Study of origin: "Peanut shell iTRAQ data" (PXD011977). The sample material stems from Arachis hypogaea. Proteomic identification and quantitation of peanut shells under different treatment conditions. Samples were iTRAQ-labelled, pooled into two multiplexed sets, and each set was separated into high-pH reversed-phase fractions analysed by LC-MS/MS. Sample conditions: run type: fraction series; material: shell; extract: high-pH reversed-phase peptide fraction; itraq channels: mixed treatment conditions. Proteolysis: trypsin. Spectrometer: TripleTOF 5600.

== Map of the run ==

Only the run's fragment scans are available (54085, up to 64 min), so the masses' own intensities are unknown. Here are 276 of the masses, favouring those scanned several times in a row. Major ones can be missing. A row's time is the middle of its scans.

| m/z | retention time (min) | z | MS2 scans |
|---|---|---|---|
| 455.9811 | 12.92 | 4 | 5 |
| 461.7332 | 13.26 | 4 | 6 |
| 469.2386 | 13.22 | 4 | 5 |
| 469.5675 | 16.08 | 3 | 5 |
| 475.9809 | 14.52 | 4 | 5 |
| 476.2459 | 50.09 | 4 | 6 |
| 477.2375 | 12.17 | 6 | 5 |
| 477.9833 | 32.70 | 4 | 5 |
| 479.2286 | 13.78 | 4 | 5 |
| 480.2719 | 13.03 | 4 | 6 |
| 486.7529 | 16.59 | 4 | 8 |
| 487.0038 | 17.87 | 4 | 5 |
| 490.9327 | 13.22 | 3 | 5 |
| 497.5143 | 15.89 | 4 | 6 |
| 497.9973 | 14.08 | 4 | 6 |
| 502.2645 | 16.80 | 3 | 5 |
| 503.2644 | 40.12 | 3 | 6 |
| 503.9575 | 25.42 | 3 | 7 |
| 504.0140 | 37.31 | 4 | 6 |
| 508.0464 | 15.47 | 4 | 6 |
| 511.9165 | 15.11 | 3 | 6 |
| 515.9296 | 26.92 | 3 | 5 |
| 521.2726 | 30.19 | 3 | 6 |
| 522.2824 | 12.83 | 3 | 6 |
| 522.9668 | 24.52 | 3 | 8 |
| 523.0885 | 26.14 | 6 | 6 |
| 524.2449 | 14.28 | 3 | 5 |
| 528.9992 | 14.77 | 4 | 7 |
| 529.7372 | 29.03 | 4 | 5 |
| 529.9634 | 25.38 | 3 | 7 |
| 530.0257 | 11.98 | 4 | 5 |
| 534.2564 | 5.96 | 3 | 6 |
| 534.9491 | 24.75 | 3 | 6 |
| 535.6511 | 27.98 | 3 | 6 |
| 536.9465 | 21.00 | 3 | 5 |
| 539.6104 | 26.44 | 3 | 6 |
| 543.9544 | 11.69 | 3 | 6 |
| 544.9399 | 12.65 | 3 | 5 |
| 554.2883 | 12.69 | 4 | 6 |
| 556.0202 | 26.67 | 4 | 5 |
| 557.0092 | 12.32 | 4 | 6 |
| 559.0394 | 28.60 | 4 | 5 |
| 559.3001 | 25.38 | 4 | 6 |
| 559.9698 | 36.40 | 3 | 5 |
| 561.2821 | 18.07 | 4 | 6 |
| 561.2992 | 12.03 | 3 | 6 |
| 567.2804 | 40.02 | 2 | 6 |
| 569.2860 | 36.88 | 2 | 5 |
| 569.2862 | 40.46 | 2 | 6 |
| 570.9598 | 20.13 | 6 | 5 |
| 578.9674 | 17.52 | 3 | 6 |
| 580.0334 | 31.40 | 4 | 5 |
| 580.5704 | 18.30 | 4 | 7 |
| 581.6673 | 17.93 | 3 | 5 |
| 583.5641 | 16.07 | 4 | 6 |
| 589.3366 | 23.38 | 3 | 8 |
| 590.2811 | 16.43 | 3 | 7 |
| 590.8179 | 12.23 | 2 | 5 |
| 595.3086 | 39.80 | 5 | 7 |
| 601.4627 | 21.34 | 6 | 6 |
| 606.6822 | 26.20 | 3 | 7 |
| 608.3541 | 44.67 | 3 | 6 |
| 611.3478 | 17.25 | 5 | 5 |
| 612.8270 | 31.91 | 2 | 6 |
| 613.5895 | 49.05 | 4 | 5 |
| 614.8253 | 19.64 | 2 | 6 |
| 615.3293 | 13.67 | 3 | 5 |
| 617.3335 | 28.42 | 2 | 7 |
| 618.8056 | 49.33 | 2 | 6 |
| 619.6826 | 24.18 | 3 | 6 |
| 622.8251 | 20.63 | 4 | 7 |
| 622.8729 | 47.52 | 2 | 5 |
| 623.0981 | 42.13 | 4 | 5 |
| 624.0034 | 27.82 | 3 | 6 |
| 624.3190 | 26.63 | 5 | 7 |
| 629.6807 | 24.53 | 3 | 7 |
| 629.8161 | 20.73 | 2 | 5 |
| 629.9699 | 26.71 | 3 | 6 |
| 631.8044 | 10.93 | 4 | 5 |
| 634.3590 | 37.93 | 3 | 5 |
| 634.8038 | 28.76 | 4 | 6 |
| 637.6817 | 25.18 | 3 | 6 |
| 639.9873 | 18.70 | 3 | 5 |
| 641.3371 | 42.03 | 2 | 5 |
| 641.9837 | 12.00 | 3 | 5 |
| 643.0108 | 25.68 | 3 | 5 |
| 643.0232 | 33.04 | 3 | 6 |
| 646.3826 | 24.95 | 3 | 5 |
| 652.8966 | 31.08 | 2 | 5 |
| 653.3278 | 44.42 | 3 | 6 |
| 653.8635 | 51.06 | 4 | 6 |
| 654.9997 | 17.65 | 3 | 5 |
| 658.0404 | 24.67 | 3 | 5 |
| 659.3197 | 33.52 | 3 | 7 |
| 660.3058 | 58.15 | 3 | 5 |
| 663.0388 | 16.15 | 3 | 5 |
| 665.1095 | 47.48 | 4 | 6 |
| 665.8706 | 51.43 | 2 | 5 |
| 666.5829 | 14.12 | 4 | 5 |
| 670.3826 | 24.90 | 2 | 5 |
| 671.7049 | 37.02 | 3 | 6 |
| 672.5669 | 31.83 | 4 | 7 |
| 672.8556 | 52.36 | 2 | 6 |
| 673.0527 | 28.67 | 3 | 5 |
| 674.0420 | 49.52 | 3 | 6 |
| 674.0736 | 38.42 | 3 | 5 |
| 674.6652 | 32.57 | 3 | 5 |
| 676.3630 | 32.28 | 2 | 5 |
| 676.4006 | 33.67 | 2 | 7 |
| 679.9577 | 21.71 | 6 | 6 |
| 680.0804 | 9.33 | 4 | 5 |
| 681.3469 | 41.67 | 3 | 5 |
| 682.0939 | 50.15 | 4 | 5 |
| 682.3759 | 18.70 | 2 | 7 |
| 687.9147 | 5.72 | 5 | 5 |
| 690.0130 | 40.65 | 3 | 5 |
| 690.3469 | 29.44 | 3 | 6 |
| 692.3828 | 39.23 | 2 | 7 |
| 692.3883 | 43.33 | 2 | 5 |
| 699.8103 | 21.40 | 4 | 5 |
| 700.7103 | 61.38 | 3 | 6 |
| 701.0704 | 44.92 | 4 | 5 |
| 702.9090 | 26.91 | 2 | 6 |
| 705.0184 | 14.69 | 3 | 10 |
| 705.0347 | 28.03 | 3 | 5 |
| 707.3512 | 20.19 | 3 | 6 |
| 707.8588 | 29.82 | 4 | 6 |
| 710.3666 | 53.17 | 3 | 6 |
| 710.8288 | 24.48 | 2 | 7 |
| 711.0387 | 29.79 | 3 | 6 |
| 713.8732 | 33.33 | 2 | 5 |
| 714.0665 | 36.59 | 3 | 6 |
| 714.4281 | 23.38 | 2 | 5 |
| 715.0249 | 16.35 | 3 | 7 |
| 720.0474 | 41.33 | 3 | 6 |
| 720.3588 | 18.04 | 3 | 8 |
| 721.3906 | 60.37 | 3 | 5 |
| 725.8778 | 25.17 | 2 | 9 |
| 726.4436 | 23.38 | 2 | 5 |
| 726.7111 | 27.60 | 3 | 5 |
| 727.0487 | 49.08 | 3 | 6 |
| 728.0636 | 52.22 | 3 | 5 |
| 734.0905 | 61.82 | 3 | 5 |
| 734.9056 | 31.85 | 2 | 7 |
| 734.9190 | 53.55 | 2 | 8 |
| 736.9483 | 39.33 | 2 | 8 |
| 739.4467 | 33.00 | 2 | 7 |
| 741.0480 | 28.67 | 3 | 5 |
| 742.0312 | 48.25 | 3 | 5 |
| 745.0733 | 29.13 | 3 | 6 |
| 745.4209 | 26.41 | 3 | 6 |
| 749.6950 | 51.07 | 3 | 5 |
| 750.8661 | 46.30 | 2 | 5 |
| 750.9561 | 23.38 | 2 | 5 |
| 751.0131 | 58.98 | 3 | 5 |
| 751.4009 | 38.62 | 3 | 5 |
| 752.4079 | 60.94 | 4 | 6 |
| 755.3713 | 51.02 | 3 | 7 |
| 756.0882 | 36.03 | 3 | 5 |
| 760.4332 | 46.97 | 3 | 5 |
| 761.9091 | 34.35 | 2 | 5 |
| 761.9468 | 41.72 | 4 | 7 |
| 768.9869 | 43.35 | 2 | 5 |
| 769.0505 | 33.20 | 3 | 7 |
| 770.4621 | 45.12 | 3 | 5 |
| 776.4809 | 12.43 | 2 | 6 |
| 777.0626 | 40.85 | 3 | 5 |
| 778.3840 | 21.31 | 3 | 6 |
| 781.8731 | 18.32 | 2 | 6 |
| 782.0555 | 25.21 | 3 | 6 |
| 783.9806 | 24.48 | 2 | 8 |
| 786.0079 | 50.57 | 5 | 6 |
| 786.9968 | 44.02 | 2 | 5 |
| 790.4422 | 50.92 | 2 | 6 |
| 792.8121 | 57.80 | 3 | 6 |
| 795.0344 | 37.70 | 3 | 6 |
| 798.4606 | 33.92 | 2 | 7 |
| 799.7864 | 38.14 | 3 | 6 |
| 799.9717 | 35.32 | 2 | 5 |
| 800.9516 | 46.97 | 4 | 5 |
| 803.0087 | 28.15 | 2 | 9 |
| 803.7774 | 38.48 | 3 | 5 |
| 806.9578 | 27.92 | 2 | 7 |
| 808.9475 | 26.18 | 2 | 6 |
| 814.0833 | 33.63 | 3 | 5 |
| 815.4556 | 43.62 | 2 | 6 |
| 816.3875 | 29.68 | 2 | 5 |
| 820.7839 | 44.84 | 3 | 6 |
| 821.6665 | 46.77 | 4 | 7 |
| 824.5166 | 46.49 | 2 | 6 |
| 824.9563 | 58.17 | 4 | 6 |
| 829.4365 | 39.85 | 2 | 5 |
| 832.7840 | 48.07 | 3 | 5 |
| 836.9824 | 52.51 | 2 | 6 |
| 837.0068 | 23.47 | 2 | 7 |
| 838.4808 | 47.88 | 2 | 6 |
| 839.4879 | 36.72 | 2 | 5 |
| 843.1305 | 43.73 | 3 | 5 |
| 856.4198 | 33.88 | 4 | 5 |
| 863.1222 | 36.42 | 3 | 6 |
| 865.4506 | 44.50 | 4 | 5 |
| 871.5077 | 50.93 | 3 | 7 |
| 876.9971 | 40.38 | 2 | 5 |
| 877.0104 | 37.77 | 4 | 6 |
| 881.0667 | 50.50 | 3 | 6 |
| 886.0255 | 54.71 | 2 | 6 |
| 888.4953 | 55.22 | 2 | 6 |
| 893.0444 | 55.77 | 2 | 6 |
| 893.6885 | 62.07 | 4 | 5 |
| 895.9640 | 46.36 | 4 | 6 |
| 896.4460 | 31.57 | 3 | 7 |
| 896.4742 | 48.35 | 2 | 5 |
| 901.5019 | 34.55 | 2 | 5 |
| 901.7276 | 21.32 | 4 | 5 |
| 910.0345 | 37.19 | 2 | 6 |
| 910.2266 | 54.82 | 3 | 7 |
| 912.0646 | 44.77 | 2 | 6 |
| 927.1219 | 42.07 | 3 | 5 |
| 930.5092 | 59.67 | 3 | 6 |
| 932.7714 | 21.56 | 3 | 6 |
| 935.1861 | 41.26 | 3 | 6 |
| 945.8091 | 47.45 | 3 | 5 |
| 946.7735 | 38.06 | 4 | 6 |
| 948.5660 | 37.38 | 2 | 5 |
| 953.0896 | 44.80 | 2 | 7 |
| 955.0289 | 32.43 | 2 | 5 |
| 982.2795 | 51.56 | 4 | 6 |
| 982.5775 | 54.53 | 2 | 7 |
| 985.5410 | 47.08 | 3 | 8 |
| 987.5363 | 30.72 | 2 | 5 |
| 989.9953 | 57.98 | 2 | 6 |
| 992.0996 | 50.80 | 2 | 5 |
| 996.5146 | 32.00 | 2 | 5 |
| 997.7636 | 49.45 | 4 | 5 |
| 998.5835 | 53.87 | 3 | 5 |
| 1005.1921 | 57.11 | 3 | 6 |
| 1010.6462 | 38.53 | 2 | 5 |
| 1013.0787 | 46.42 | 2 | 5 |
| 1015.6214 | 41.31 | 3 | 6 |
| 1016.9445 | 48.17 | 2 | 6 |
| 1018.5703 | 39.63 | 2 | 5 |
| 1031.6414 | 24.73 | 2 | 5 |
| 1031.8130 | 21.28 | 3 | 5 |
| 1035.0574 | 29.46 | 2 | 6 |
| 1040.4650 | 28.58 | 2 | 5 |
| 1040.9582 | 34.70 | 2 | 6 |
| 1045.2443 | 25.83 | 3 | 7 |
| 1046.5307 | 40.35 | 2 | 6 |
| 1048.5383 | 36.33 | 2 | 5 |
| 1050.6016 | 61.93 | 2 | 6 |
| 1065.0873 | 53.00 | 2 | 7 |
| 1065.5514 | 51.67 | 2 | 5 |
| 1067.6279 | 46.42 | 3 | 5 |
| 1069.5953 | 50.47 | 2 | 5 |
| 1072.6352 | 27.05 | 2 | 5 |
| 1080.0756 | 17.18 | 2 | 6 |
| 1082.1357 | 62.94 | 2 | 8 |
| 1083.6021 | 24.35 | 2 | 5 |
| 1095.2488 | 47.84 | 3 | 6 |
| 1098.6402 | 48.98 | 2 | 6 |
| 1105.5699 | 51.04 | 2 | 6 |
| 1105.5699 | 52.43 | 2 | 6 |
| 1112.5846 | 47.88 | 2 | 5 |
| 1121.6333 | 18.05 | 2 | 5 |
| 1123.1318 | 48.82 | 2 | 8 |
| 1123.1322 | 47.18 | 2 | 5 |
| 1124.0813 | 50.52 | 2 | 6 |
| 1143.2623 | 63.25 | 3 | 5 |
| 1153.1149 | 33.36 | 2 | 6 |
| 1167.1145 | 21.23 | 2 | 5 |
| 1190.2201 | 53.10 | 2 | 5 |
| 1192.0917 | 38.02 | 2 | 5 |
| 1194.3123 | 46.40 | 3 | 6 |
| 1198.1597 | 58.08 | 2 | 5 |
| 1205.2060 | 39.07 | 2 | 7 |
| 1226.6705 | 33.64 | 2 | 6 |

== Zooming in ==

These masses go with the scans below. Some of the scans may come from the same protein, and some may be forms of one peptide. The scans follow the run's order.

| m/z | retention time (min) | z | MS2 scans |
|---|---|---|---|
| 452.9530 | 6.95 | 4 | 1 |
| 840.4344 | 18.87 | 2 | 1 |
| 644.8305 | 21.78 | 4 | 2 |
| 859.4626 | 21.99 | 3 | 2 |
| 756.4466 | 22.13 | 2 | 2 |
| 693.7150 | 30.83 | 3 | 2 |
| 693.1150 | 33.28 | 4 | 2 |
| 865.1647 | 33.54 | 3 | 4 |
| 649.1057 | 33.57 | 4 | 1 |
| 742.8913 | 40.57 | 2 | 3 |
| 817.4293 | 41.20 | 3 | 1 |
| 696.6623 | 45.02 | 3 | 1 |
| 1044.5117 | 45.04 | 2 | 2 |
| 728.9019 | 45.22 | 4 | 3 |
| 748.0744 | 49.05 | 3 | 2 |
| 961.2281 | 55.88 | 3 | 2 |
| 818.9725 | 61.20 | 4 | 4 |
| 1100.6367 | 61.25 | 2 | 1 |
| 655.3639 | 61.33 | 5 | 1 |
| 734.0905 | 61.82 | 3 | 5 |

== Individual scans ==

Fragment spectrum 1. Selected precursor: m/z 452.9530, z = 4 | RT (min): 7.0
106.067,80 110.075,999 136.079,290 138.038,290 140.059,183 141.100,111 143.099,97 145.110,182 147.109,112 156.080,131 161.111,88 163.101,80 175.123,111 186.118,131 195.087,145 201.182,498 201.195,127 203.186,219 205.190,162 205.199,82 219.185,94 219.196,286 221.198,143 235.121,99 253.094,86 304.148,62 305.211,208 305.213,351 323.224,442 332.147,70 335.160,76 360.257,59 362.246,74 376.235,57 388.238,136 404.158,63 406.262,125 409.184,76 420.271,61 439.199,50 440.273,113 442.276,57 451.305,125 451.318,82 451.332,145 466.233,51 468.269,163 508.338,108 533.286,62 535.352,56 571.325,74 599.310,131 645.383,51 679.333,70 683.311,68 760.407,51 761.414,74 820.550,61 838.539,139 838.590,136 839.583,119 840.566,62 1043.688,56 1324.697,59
Suggested sequence: unassigned

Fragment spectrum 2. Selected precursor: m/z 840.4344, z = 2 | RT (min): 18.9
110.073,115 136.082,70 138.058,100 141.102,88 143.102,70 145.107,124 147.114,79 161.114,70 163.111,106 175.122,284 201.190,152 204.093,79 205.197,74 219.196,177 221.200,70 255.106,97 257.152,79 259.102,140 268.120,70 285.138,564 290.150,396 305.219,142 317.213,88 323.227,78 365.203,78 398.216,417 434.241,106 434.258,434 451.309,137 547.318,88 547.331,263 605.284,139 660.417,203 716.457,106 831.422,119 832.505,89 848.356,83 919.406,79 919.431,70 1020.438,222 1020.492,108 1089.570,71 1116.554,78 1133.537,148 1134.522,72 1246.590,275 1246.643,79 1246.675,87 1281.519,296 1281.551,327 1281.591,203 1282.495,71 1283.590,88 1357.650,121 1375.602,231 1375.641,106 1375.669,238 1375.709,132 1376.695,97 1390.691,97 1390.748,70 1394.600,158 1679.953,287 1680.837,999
Suggested sequence: [iTRAQ8plex]-ELITANELSDDR
Match probability: 0.99
Source protein: Anaphase-promoting complex subunit 4 WD40 domain-containing protein (Ahy_A10g046957, A0A445B118)
Fragment matches:
y1+: 175.12
y2+: 290.15
y5+: 605.28
y8+: 919.41
y10+: 1133.54
y11+: 1246.64
b1+: 434.26
b2+: 547.33
b3+: 660.42
b5+: 832.51
b10+: 1390.75
prec-H2O++: 831.42

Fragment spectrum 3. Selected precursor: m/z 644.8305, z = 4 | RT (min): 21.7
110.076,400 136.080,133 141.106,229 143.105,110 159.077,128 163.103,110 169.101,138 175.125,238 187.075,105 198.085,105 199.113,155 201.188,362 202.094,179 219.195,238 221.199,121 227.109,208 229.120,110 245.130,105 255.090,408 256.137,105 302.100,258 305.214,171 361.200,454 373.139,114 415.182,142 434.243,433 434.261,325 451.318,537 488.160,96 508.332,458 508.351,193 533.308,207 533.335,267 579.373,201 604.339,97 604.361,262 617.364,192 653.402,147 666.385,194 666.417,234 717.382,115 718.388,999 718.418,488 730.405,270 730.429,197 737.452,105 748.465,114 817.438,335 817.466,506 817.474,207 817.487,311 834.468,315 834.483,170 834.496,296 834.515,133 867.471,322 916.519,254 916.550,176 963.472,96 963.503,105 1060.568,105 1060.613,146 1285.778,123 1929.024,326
Suggested sequence: [iTRAQ8plex]-EVANVVIDADADPEPASAGK[iTRAQ8plex]
Match probability: 0.99
Source protein: TF-B3 domain-containing protein (Ahy_B06g086045, A0A444YWJ8)
Fragment matches:
y1+: 451.32
y2+: 508.33
y3+: 579.37
y4+: 666.42
y5+: 737.45
y6+: 834.50
y8+: 1060.61
b1+: 434.26
b2+: 533.34
b3+: 604.36
b4+: 718.42
b5+: 817.47
b6+: 916.55
int(DAD): 302.10
int(DADA): 373.14
int(IDAD): 415.18
intact tag: 305.21

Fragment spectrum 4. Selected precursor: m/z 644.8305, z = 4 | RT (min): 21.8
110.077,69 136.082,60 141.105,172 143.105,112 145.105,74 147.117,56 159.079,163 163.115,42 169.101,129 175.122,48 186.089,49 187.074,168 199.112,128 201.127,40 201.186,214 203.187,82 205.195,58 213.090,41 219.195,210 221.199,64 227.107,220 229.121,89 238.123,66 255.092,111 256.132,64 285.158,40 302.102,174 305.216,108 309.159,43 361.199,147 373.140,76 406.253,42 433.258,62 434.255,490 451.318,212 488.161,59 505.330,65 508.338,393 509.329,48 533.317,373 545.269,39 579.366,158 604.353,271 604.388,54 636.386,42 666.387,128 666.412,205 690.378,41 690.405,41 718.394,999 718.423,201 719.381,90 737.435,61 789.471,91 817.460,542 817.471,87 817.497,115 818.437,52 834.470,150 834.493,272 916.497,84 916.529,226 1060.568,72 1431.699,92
Same precursor as scan 3 and at about the same time. The peaks in common include that scan's b3+, b5+, y1+, y2+, y3+, y4+, y5+ and y6+.
Suggested sequence: [iTRAQ8plex]-EVANVVIDADADPEPASAGK[iTRAQ8plex]
Match probability: 0.99
Source protein: TF-B3 domain-containing protein (Ahy_B06g086045, A0A444YWJ8)
Fragment matches:
y1+: 451.32
y2+: 508.34
y3+: 579.37
y4+: 666.41
y5+: 737.44
y6+: 834.49
y8+: 1060.57
b1+: 434.26
b2+: 533.32
b3+: 604.35
b4+: 718.39
b5+: 817.47
b6+: 916.53
a1+: 406.25
a2+: 505.33
a4+: 690.41
a5+: 789.47

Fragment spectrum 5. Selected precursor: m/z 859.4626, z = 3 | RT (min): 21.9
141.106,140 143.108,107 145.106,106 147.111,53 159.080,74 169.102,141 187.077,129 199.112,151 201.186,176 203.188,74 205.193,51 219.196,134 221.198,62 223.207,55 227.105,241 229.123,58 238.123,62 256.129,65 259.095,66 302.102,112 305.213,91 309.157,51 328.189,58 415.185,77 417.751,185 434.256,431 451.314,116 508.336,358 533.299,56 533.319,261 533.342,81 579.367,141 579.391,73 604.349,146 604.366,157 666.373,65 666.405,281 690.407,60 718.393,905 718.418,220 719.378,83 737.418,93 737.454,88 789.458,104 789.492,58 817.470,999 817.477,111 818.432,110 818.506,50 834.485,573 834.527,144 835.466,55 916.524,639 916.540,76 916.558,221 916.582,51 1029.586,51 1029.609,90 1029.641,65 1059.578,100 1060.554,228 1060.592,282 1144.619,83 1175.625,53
Same neutral mass as scan 3, at another charge and at about the same time. Recurring here: scan 3's b6+, y1+, y2+, y3+, y4+, y5+, y6+ and y8+.
Suggested sequence: [iTRAQ8plex]-EVANVVIDADADPEPASAGK[iTRAQ8plex]
Match probability: 0.99
Source protein: TF-B3 domain-containing protein (Ahy_B06g086045, A0A444YWJ8)
Fragment matches:
y1+: 451.31
y2+: 508.34
y3+: 579.37
y4+: 666.41
y5+: 737.45
y6+: 834.49
y6++: 417.75
y8+: 1060.59
y9+: 1175.63
b1+: 434.26
b2+: 533.32
b3+: 604.37
b4+: 718.39
b5+: 817.47
b6+: 916.54
b7+: 1029.61
a4+: 690.41
int(PAS): 256.13
intact tag: 305.21

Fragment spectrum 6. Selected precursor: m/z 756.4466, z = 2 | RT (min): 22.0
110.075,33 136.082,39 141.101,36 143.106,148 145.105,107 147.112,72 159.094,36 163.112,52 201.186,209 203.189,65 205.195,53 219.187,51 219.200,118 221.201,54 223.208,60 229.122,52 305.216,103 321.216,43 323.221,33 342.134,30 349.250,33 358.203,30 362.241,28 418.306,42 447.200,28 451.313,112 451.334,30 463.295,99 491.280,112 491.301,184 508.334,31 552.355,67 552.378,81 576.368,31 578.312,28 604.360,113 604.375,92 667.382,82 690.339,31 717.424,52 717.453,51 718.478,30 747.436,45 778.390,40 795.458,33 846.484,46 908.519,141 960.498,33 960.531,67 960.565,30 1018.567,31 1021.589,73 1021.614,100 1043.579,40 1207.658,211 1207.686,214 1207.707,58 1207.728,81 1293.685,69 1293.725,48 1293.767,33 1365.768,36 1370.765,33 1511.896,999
Suggested sequence: [iTRAQ8plex]-WILQDTK[iTRAQ8plex]
Match probability: 0.98
Source protein: O-methyltransferase domain-containing protein (Ahy_B08g093550, A0A444Y6D7)
Fragment matches:
y1+: 451.31
y2+: 552.36
y3+: 667.38
y4+: 795.46
y5+: 908.52
y6+: 1021.61
b1+: 491.30
b2+: 604.38
b3+: 717.45
b5+: 960.53
b6-H2O+: 1043.58
a1+: 463.30
a2+: 576.37
prec-H2O++: 747.44
prec+: 1511.90
Imm-W: 159.09

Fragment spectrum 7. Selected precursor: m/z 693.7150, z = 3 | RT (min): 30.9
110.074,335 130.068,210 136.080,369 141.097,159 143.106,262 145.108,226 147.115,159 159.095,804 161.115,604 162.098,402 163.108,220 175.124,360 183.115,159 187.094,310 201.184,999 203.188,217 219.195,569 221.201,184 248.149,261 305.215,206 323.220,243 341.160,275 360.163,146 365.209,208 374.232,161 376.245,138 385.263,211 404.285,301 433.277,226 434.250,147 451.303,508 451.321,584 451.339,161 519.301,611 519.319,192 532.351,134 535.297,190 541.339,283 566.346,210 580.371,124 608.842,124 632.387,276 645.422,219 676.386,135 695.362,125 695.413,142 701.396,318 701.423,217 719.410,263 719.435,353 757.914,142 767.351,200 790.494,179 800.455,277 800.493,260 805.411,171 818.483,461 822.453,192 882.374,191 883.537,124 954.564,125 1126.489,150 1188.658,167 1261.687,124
Suggested sequence: [iTRAQ8plex]-VDLSVPGWVQQDK[iTRAQ8plex]
Match probability: 0.99
Source protein: J domain-containing protein (Ahy_B07g086431, A0A444Y9P8)
Fragment matches:
y1+: 451.32
y2+: 566.35
y4+: 822.45
y8+: 1261.69
b1+: 404.29
b2+: 519.30
b3+: 632.39
b4+: 719.44
b5+: 818.48
y3-H2O+: 676.39
b4-H2O+: 701.42
b5-H2O+: 800.49
b7-H2O+: 954.56
a5+: 790.49
int(PGW): 341.16
intact tag: 305.22

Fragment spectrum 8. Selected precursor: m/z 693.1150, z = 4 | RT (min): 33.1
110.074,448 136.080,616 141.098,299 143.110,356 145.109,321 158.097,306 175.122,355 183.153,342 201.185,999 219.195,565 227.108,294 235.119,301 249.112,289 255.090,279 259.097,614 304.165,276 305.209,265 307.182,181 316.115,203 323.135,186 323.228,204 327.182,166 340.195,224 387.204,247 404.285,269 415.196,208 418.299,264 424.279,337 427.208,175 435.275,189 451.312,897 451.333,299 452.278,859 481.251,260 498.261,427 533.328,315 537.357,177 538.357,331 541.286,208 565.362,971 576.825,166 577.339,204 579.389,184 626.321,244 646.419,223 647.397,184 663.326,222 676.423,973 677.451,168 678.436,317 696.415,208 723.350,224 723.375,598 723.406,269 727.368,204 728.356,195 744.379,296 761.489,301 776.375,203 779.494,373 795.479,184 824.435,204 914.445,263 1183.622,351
Suggested sequence: [iTRAQ8plex]-FLLTSTSEVYGDPLEHPQK[iTRAQ8plex]
Match probability: 0.90
Source protein: UDP-glucuronate decarboxylase (Ahy_B06g082082, A0A444YMX1)
Fragment matches:
y1+: 451.31
y3+: 676.42
y7++: 576.83
y10++: 744.38
b1+: 452.28
b2+: 565.36
b3+: 678.44
b4+: 779.49
b8+: 1183.62
b4-H2O+: 761.49
a1+: 424.28
a2+: 537.36
intact tag: 305.21

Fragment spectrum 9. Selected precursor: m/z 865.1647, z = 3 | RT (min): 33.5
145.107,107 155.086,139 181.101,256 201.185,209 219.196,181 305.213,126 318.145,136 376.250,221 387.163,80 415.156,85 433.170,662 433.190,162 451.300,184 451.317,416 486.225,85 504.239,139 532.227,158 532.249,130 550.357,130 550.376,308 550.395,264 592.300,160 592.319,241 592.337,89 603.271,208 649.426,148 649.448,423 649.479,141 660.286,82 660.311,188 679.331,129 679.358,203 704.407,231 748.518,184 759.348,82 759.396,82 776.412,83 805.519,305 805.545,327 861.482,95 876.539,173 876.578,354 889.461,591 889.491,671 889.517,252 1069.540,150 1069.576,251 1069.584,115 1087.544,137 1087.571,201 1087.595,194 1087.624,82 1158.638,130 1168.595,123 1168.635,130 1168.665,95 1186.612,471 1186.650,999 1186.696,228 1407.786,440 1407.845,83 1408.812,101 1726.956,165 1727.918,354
Suggested sequence: [iTRAQ8plex]-ATDSPLPTVPGYDVAGVVVK[iTRAQ8plex]
Match probability: 0.99
Source protein: Enoyl reductase (ER) domain-containing protein (Ahy_B03g062760, A0A444ZV87)
Fragment matches:
y1+: 451.32
y2+: 550.40
y3+: 649.45
y4+: 748.52
y5+: 805.55
y6+: 876.58
y11++: 704.41
b1+: 376.25
b3+: 592.32
b4+: 679.36
b5+: 776.41
b6+: 889.49
b8+: 1087.60
b9+: 1186.65
b8-H2O+: 1069.58
b9-H2O+: 1168.67
int(PGY): 318.15
int(PGYD): 433.17
intact tag: 305.21

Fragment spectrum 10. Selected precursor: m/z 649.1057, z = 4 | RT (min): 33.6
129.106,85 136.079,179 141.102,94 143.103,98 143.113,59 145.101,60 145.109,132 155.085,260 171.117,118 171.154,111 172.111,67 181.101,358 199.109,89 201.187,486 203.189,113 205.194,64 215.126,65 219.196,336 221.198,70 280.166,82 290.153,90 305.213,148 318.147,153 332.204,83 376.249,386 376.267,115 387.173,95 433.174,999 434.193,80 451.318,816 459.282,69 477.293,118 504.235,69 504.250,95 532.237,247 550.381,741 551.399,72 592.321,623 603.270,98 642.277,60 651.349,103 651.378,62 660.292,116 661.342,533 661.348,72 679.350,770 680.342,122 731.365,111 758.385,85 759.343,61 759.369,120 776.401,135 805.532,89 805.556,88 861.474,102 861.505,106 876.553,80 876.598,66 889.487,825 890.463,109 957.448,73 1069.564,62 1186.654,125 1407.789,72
Same neutral mass as scan 9, in a different charge state and at about the same time. Shared peaks include that scan's b3+, b4+, b5+, b6+, b9+, y1+, y2+ and y5+.
Suggested sequence: [iTRAQ8plex]-ATDSPLPTVPGYDVAGVVVK[iTRAQ8plex]
Match probability: 0.99
Source protein: Enoyl reductase (ER) domain-containing protein (Ahy_B03g062760, A0A444ZV87)
Fragment matches:
y1+: 451.32
y2+: 550.38
y5+: 805.56
y11+: 1407.79
b1+: 376.25
b2+: 477.29
b3+: 592.32
b4+: 679.35
b5+: 776.40
b6+: 889.49
b9+: 1186.65
b2-H2O+: 459.28
b4-H2O+: 661.35
b5-H2O+: 758.39
b8-H2O+: 1069.56
int(PGYDV): 532.24
int(PGYDVA): 603.27
intact tag: 305.21

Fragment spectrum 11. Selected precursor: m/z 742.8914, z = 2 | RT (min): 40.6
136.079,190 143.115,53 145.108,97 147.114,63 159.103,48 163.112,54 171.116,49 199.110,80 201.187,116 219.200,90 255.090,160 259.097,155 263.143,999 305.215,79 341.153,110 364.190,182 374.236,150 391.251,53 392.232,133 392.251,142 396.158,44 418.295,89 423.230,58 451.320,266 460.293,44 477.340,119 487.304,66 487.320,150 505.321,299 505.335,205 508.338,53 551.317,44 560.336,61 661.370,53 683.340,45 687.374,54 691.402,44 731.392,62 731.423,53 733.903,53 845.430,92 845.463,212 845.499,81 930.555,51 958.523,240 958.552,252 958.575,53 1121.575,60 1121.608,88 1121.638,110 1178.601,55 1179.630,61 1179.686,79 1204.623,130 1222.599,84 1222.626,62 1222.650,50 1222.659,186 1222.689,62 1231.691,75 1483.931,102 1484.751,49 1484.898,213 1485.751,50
Suggested sequence: [iTRAQ8plex]-SIPENLYTPF
Match probability: 0.99
Source protein: Phosphotransferase (Ahy_B06g079825, A0A444YG84)
Fragment matches:
y2+: 263.14
y3+: 364.19
b1+: 392.25
b2+: 505.34
b4+: 731.42
b5+: 845.46
b6+: 958.55
b7+: 1121.61
b8+: 1222.66
b2-H2O+: 487.32
a2+: 477.34
a6+: 930.56
prec-H2O++: 733.90
Imm-Y: 136.08
intact tag: 305.22

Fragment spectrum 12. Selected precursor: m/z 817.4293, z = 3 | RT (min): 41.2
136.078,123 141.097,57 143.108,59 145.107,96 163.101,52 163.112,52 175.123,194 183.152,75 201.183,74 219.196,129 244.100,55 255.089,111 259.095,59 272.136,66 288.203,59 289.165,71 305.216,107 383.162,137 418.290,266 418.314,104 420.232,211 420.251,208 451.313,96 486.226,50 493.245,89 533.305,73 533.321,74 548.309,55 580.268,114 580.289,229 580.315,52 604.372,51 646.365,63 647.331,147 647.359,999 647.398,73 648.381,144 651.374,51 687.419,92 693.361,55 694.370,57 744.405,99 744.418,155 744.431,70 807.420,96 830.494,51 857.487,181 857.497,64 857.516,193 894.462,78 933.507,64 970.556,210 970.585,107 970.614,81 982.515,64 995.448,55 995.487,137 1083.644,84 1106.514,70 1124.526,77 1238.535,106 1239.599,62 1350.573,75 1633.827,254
Suggested sequence: [iTRAQ8plex]-DLNPLLLENETSNISGFNR
Match probability: 0.99
Source protein: Uncharacterized protein (Ahy_A04g018106, A0A445DCW0)
Fragment matches:
y2+: 289.17
y4+: 493.25
y5+: 580.29
y6+: 693.36
y7+: 807.42
y9+: 995.49
y10+: 1124.53
b1+: 420.23
b2+: 533.32
b3+: 647.36
b4+: 744.42
b5+: 857.50
b6+: 970.59
y2-NH3+: 272.14
y10-H2O+: 1106.51
y12-NH3+: 1350.57

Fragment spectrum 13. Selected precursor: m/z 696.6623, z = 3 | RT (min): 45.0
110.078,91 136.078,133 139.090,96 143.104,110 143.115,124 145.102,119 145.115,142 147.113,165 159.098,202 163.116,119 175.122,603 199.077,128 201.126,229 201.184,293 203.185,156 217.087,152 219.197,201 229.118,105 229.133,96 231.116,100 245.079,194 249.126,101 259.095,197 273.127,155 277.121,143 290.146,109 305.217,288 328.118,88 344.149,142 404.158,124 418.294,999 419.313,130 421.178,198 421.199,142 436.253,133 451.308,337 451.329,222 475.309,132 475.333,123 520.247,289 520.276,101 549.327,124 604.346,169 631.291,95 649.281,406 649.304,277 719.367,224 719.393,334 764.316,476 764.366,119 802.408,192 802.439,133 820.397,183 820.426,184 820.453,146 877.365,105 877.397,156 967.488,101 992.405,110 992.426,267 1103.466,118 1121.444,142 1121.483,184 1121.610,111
Suggested sequence: [iTRAQ8plex]-IGEDTFEDLDEVMDR
Match probability: 0.99
Source protein: Transcription elongation factor spt6 (Ahy_B06g083641, A0A444YQ51)
Fragment matches:
y1+: 175.12
y2+: 290.15
y3+: 421.18
y4+: 520.25
y5+: 649.30
y6+: 764.32
y7+: 877.40
y8+: 992.43
y9+: 1121.48
b1+: 418.29
b2+: 475.31
b3+: 604.35
b4+: 719.39
b5+: 820.43
b6+: 967.49
y3-NH3+: 404.16
y5-H2O+: 631.29
y9-H2O+: 1103.47
b5-H2O+: 802.44

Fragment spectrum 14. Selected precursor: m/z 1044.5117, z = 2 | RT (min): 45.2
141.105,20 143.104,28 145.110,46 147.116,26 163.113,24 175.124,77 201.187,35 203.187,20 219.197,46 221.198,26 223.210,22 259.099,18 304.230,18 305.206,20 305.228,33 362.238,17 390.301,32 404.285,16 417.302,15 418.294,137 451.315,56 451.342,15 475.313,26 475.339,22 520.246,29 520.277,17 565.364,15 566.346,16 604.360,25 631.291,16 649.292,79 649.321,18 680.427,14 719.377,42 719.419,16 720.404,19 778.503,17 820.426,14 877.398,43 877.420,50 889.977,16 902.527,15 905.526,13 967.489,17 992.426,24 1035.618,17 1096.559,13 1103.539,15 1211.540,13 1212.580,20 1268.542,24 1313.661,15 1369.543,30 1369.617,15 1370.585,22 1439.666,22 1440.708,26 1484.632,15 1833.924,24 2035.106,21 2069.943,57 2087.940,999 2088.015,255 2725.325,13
The same neutral mass as scan 13, at another charge and at about the same time. The peaks in common include that scan's b3+, b4+, b5+, b6+, y4+, y5+, y7+ and y8+.
Suggested sequence: [iTRAQ8plex]-IGEDTFEDLDEVMDR
Match probability: 0.99
Source protein: Transcription elongation factor spt6 (Ahy_B06g083641, A0A444YQ51)
Fragment matches:
y4+: 520.25
y5+: 649.29
y7+: 877.40
y8+: 992.43
y10+: 1268.54
y11+: 1369.62
y12+: 1484.63
b1+: 418.29
b2+: 475.31
b3+: 604.36
b4+: 719.38
b5+: 820.43
b6+: 967.49
b7+: 1096.56
b8+: 1211.54
b10+: 1439.67
y5-H2O+: 631.29
a1+: 390.30

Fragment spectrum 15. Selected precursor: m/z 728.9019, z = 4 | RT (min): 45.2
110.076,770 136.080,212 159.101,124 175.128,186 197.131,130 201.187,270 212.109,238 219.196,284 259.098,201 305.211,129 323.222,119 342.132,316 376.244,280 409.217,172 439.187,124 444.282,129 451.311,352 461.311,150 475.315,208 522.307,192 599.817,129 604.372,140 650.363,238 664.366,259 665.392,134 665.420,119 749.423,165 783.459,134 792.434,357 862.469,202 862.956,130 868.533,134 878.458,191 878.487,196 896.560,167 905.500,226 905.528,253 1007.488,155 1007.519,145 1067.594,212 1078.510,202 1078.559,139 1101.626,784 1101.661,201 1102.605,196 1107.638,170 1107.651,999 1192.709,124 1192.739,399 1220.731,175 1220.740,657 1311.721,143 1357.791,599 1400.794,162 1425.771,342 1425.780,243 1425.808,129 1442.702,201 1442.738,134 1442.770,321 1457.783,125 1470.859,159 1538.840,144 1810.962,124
Suggested sequence: [iTRAQ8plex]-RPPQIPNLHIPEDPVLQFASALR
Match probability: 0.90
Source protein: Reticulon-like protein (Ahy_A03g012736, A0A445DU07)
Fragment matches:
y6+: 664.37
y7+: 792.43
y8+: 905.53
y10+: 1101.63
y13+: 1442.77
b1+: 461.31
b4+: 783.46
b5+: 896.56
b7+: 1107.65
b8+: 1220.74
b9+: 1357.79
b10+: 1470.86
y11-H2O++: 599.82
y14-NH3+: 1538.84
a8+: 1192.74
intact tag: 305.21

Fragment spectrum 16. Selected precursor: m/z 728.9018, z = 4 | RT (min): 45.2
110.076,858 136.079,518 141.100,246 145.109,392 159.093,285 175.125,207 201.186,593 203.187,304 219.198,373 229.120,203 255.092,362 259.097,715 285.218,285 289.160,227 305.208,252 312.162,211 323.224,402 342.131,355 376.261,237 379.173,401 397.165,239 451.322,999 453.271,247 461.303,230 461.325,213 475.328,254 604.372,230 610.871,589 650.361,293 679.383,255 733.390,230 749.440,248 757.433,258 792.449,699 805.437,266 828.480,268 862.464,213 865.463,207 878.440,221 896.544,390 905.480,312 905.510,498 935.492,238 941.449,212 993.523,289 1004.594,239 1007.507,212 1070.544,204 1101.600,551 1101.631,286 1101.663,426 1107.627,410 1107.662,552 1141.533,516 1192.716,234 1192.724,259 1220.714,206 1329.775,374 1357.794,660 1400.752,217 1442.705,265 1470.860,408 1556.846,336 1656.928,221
The same precursor as scan 15 and at about the same time. Shared peaks include that scan's b5+, b7+, b8+, b9+, b10+, y7+, y8+ and y10+.
Suggested sequence: [iTRAQ8plex]-RPPQIPNLHIPEDPVLQFASALR
Match probability: 0.90
Source protein: Reticulon-like protein (Ahy_A03g012736, A0A445DU07)
Fragment matches:
y7+: 792.45
y8+: 905.51
y8++: 453.27
y9+: 1004.59
y10+: 1101.63
b1+: 461.30
b5+: 896.54
b7+: 1107.66
b8+: 1220.71
b8++: 610.87
b9+: 1357.79
b10+: 1470.86

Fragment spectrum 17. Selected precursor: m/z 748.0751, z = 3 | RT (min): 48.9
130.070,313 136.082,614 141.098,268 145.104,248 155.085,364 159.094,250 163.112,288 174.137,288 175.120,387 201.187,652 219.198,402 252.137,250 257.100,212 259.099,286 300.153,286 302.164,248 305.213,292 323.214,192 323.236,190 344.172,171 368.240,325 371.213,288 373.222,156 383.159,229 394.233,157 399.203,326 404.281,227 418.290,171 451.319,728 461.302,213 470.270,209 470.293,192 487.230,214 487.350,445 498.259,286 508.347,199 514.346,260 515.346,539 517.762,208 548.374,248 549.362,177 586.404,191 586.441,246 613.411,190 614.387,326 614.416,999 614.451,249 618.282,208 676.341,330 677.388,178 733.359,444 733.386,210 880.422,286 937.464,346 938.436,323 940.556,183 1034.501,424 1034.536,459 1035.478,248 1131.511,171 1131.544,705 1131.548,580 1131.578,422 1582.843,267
Suggested sequence: [iTRAQ8plex]-PLVPPGFVPPGFGGAMLER
Match probability: 0.99
Source protein: Uncharacterized protein (Ahy_A04g018106, A0A445DCW0)
Fragment matches:
y1+: 175.12
y6+: 676.34
y7+: 733.36
y8+: 880.42
y9+: 937.46
y10+: 1034.50
y10++: 517.76
y11+: 1131.55
b2+: 515.35
b3+: 614.42
a2+: 487.35
int(PPGF): 399.20
int(PGFGGA): 487.23
intact tag: 305.21

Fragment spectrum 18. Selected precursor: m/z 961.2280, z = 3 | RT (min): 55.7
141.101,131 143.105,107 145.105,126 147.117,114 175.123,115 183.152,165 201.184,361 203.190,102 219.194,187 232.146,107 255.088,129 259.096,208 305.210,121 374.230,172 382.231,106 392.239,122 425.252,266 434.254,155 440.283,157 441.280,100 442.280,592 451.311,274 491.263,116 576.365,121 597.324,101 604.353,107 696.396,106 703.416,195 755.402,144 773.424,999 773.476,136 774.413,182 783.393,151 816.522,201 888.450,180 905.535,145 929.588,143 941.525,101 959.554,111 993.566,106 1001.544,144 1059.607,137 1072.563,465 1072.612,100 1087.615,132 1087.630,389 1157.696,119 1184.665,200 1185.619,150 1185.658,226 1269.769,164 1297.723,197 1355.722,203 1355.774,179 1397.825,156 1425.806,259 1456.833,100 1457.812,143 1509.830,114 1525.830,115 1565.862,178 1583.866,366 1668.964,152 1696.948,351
Suggested sequence: [iTRAQ8plex]-LLVYNFMLGGSLFHLLHGNK[iTRAQ8plex]
Match probability: 0.20
Lower-ranked matches: [iTRAQ8plex]-DYERIHK[iTRAQ8plex]PQTGIISPSK[iTRAQ8plex], 0.10
Source protein: Protein kinase domain-containing protein (Ahy_B10g104017, A0A444X4J6), if the peptide is right
Fragment matches (top candidate):
y1+: 451.31
y12+: 1583.87
y13+: 1696.95
b7+: 1185.66
b9+: 1355.77
y11-NH3+: 1509.83
y11-NH3++: 755.40
y12-H2O+: 1565.86
intact tag: 305.21
Likely interfering peptide: [iTRAQ8plex]-EGLVLLIDAIEK[iTRAQ8plex] (2+), giving b3+ 604.35, b4+ 703.42, b6+ 929.59, b8+ 1157.70

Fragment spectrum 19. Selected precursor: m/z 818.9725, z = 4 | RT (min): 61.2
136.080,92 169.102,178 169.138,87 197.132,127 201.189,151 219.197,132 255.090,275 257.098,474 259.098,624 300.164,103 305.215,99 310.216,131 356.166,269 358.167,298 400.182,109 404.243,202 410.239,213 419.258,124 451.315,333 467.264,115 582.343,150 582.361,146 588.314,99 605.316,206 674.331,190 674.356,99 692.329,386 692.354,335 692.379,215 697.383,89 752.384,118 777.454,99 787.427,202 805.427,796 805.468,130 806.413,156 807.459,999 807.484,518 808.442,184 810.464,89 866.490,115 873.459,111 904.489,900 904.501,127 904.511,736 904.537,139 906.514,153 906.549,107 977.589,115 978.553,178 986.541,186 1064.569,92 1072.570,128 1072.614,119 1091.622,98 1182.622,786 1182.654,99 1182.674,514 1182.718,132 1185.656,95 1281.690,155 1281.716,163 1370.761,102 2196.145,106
Suggested sequence: [iTRAQ8plex]-NADSIVPAIQGVDALIILTSAVPQMK[iTRAQ8plex]
Match probability: 0.99
Source protein: NAD(P)-binding domain-containing protein (Ahy_A04g019770, A0A445DGI7)
Fragment matches:
y1+: 451.32
y2+: 582.36
y4+: 807.46
y4++: 404.24
y5+: 906.55
y6+: 977.59
b1+: 419.26
b3+: 605.32
b4+: 692.35
b5+: 805.43
b6+: 904.50
b8+: 1072.61
b9+: 1185.66
b11+: 1370.76
b4-H2O+: 674.33
b5-H2O+: 787.43
int(IVP): 310.22
int(QGVD): 400.18
int(PAIQ): 410.24
int(PAIQG): 467.26
intact tag: 305.22

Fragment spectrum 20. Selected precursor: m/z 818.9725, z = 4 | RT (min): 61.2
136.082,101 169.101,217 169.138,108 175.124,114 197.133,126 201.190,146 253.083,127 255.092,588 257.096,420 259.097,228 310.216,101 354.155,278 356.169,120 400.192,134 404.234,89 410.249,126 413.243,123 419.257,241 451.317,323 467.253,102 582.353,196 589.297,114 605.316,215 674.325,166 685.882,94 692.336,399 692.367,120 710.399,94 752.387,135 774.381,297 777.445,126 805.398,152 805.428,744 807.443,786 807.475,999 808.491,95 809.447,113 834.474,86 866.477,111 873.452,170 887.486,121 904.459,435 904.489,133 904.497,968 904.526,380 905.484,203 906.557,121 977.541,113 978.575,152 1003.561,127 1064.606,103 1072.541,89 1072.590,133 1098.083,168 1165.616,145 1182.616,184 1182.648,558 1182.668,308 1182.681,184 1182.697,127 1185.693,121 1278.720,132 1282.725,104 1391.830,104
The same precursor as scan 19 and at about the same time. The peaks in common include scan 19's b1+, b3+, b5+, b6+, y1+, y2+, y4+ and y4++.
Suggested sequence: [iTRAQ8plex]-NADSIVPAIQGVDALIILTSAVPQMK[iTRAQ8plex]
Match probability: 0.90
Source protein: NAD(P)-binding domain-containing protein (Ahy_A04g019770, A0A445DGI7)
Fragment matches:
y1+: 451.32
y2+: 582.35
y4+: 807.48
y4++: 404.23
y7+: 1064.61
y9+: 1278.72
y10+: 1391.83
b1+: 419.26
b3+: 605.32
b5+: 805.43
b6+: 904.50
b8+: 1072.59
b9+: 1185.69
b6-NH3+: 887.49

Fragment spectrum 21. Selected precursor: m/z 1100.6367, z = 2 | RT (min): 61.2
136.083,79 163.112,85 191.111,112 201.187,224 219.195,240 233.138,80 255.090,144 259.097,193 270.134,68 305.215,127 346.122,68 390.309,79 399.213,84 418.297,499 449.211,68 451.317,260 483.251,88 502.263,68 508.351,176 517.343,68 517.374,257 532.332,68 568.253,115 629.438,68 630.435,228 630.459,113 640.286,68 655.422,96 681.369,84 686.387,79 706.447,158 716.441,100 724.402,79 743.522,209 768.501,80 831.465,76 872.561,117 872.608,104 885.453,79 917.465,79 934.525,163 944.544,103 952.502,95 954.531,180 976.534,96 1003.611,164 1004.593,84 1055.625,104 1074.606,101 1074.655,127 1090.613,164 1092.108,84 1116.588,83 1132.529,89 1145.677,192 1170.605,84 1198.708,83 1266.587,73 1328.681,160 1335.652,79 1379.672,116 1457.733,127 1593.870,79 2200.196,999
Suggested sequence: [iTRAQ8plex]-LVLLEMAATGELFGK[iTRAQ8plex]
Match probability: 0.99
Source protein: Phosphotransferase (Ahy_B06g079825, A0A444YG84)
Fragment matches:
y1+: 451.32
y4+: 768.50
y11+: 1457.73
b1+: 418.30
b2+: 517.37
b3+: 630.46
b4+: 743.52
b5+: 872.56
b6+: 1003.61
b7+: 1074.66
b8+: 1145.68
a1+: 390.31
intact tag: 305.22

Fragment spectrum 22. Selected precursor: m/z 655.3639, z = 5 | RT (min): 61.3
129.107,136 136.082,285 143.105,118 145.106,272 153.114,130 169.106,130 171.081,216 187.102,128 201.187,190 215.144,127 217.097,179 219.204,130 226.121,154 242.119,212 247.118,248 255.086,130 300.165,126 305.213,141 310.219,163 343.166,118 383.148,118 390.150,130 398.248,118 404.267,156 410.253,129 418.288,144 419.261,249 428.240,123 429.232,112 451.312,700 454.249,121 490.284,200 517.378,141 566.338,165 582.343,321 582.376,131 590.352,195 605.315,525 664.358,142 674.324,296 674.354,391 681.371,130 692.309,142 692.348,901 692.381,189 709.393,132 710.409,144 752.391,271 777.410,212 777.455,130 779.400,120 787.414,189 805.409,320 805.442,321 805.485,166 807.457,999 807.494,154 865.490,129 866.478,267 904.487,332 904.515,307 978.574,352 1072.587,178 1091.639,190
Same neutral mass as scan 19, at another charge and at about the same time. Recurring here: scan 19's b1+, b3+, b4+, b5+, b6+, y1+ and y4+.
Suggested sequence: [iTRAQ8plex]-NADSIVPAIQGVDALIILTSAVPQMK[iTRAQ8plex]
Match probability: 0.90
Source protein: NAD(P)-binding domain-containing protein (Ahy_A04g019770, A0A445DGI7)
Fragment matches:
y1+: 451.31
y3+: 710.41
y4+: 807.46
b1+: 419.26
b2+: 490.28
b3+: 605.32
b4+: 692.35
b5+: 805.44
b6+: 904.52
b8+: 1072.59
b4-H2O+: 674.35
b5-H2O+: 787.41
intact tag: 305.21

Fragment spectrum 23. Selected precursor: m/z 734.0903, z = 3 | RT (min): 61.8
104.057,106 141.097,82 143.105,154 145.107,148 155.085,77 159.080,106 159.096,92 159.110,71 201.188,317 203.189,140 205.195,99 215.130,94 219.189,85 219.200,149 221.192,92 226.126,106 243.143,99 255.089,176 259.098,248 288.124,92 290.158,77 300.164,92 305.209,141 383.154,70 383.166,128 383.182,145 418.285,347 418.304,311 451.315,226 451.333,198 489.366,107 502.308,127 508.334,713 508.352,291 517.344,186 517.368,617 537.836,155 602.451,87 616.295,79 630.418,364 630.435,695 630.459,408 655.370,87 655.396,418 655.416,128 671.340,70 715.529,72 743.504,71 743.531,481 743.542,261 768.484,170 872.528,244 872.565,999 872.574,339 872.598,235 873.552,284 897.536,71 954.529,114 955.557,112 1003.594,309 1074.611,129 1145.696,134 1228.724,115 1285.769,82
Same neutral mass as scan 21, at another charge. Recurring here: that scan's b1+, b2+, b3+, b4+, b5+, b8+, y1+ and y4+.
Suggested sequence: [iTRAQ8plex]-LVLLEMAATGELFGK[iTRAQ8plex]
Match probability: 0.99
Source protein: Phosphotransferase (Ahy_B06g079825, A0A444YG84)
Fragment matches:
y1+: 451.32
y2+: 508.33
y3+: 655.42
y4+: 768.48
y5+: 897.54
b1+: 418.30
b2+: 517.37
b3+: 630.46
b4+: 743.53
b5+: 872.57
b8+: 1145.70
b9-H2O+: 1228.72
b10-H2O+: 1285.77
a2+: 489.37
a3+: 602.45

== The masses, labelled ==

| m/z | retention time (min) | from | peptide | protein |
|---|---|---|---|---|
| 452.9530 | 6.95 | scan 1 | unassigned | - |
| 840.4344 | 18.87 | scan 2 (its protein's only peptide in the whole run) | [iTRAQ8plex]-ELITANELSDDR | Anaphase-promoting complex subunit 4 WD40 domain-containing protein (A0A445B118) (rests on one peptide) |
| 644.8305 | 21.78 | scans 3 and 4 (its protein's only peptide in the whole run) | [iTRAQ8plex]-EVANVVIDADADPEPASAGK[iTRAQ8plex] | TF-B3 domain-containing protein (A0A444YWJ8) (rests on one peptide) |
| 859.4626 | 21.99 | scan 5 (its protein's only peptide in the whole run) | [iTRAQ8plex]-EVANVVIDADADPEPASAGK[iTRAQ8plex] | TF-B3 domain-containing protein (A0A444YWJ8) (rests on one peptide) |
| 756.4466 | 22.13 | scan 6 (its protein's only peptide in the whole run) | [iTRAQ8plex]-WILQDTK[iTRAQ8plex] | O-methyltransferase domain-containing protein (A0A444Y6D7) (rests on one peptide) |
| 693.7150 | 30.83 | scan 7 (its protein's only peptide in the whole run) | [iTRAQ8plex]-VDLSVPGWVQQDK[iTRAQ8plex] | J domain-containing protein (A0A444Y9P8) (rests on one peptide) |
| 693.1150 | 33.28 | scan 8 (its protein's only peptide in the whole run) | [iTRAQ8plex]-FLLTSTSEVYGDPLEHPQK[iTRAQ8plex] | UDP-glucuronate decarboxylase (A0A444YMX1) (rests on one peptide) |
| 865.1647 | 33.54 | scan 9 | [iTRAQ8plex]-ATDSPLPTVPGYDVAGVVVK[iTRAQ8plex] | Enoyl reductase (ER) domain-containing protein (A0A444ZV87) |
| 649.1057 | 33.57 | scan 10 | [iTRAQ8plex]-ATDSPLPTVPGYDVAGVVVK[iTRAQ8plex] | Enoyl reductase (ER) domain-containing protein (A0A444ZV87) |
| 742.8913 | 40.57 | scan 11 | [iTRAQ8plex]-SIPENLYTPF | Phosphotransferase (A0A444YG84) |
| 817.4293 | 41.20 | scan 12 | [iTRAQ8plex]-DLNPLLLENETSNISGFNR | Uncharacterized protein (A0A445DCW0) |
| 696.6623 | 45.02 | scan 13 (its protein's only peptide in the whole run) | [iTRAQ8plex]-IGEDTFEDLDEVMDR | Transcription elongation factor spt6 (A0A444YQ51) (rests on one peptide) |
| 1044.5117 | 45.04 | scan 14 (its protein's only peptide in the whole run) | [iTRAQ8plex]-IGEDTFEDLDEVMDR | Transcription elongation factor spt6 (A0A444YQ51) (rests on one peptide) |
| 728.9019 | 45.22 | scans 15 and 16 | [iTRAQ8plex]-RPPQIPNLHIPEDPVLQFASALR | Reticulon-like protein (A0A445DU07) |
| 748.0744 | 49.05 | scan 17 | [iTRAQ8plex]-PLVPPGFVPPGFGGAMLER | Uncharacterized protein (A0A445DCW0) |
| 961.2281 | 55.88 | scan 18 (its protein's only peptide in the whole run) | [iTRAQ8plex]-LLVYNFMLGGSLFHLLHGNK[iTRAQ8plex] (only a guess) | Protein kinase domain-containing protein (A0A444X4J6), if the peptide is right (rests on one peptide) |
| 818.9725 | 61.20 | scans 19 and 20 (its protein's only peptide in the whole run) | [iTRAQ8plex]-NADSIVPAIQGVDALIILTSAVPQMK[iTRAQ8plex] | NAD(P)-binding domain-containing protein (A0A445DGI7) (rests on one peptide) |
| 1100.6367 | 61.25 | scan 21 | [iTRAQ8plex]-LVLLEMAATGELFGK[iTRAQ8plex] | Phosphotransferase (A0A444YG84) |
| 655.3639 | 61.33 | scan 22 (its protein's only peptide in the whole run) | [iTRAQ8plex]-NADSIVPAIQGVDALIILTSAVPQMK[iTRAQ8plex] | NAD(P)-binding domain-containing protein (A0A445DGI7) (rests on one peptide) |
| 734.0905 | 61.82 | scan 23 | [iTRAQ8plex]-LVLLEMAATGELFGK[iTRAQ8plex] | Phosphotransferase (A0A444YG84) |

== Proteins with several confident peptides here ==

- Scans 11, 21 and 23: 2 peptides of Phosphotransferase (Ahy_B06g079825, A0A444YG84). These scans cover residues 328-352 of its 608 residues.
- Scans 12 and 17: 2 peptides of Uncharacterized protein (Ahy_A04g018106, A0A445DCW0). These scans cover residues 295-313 and 743-761 of its 1033 residues.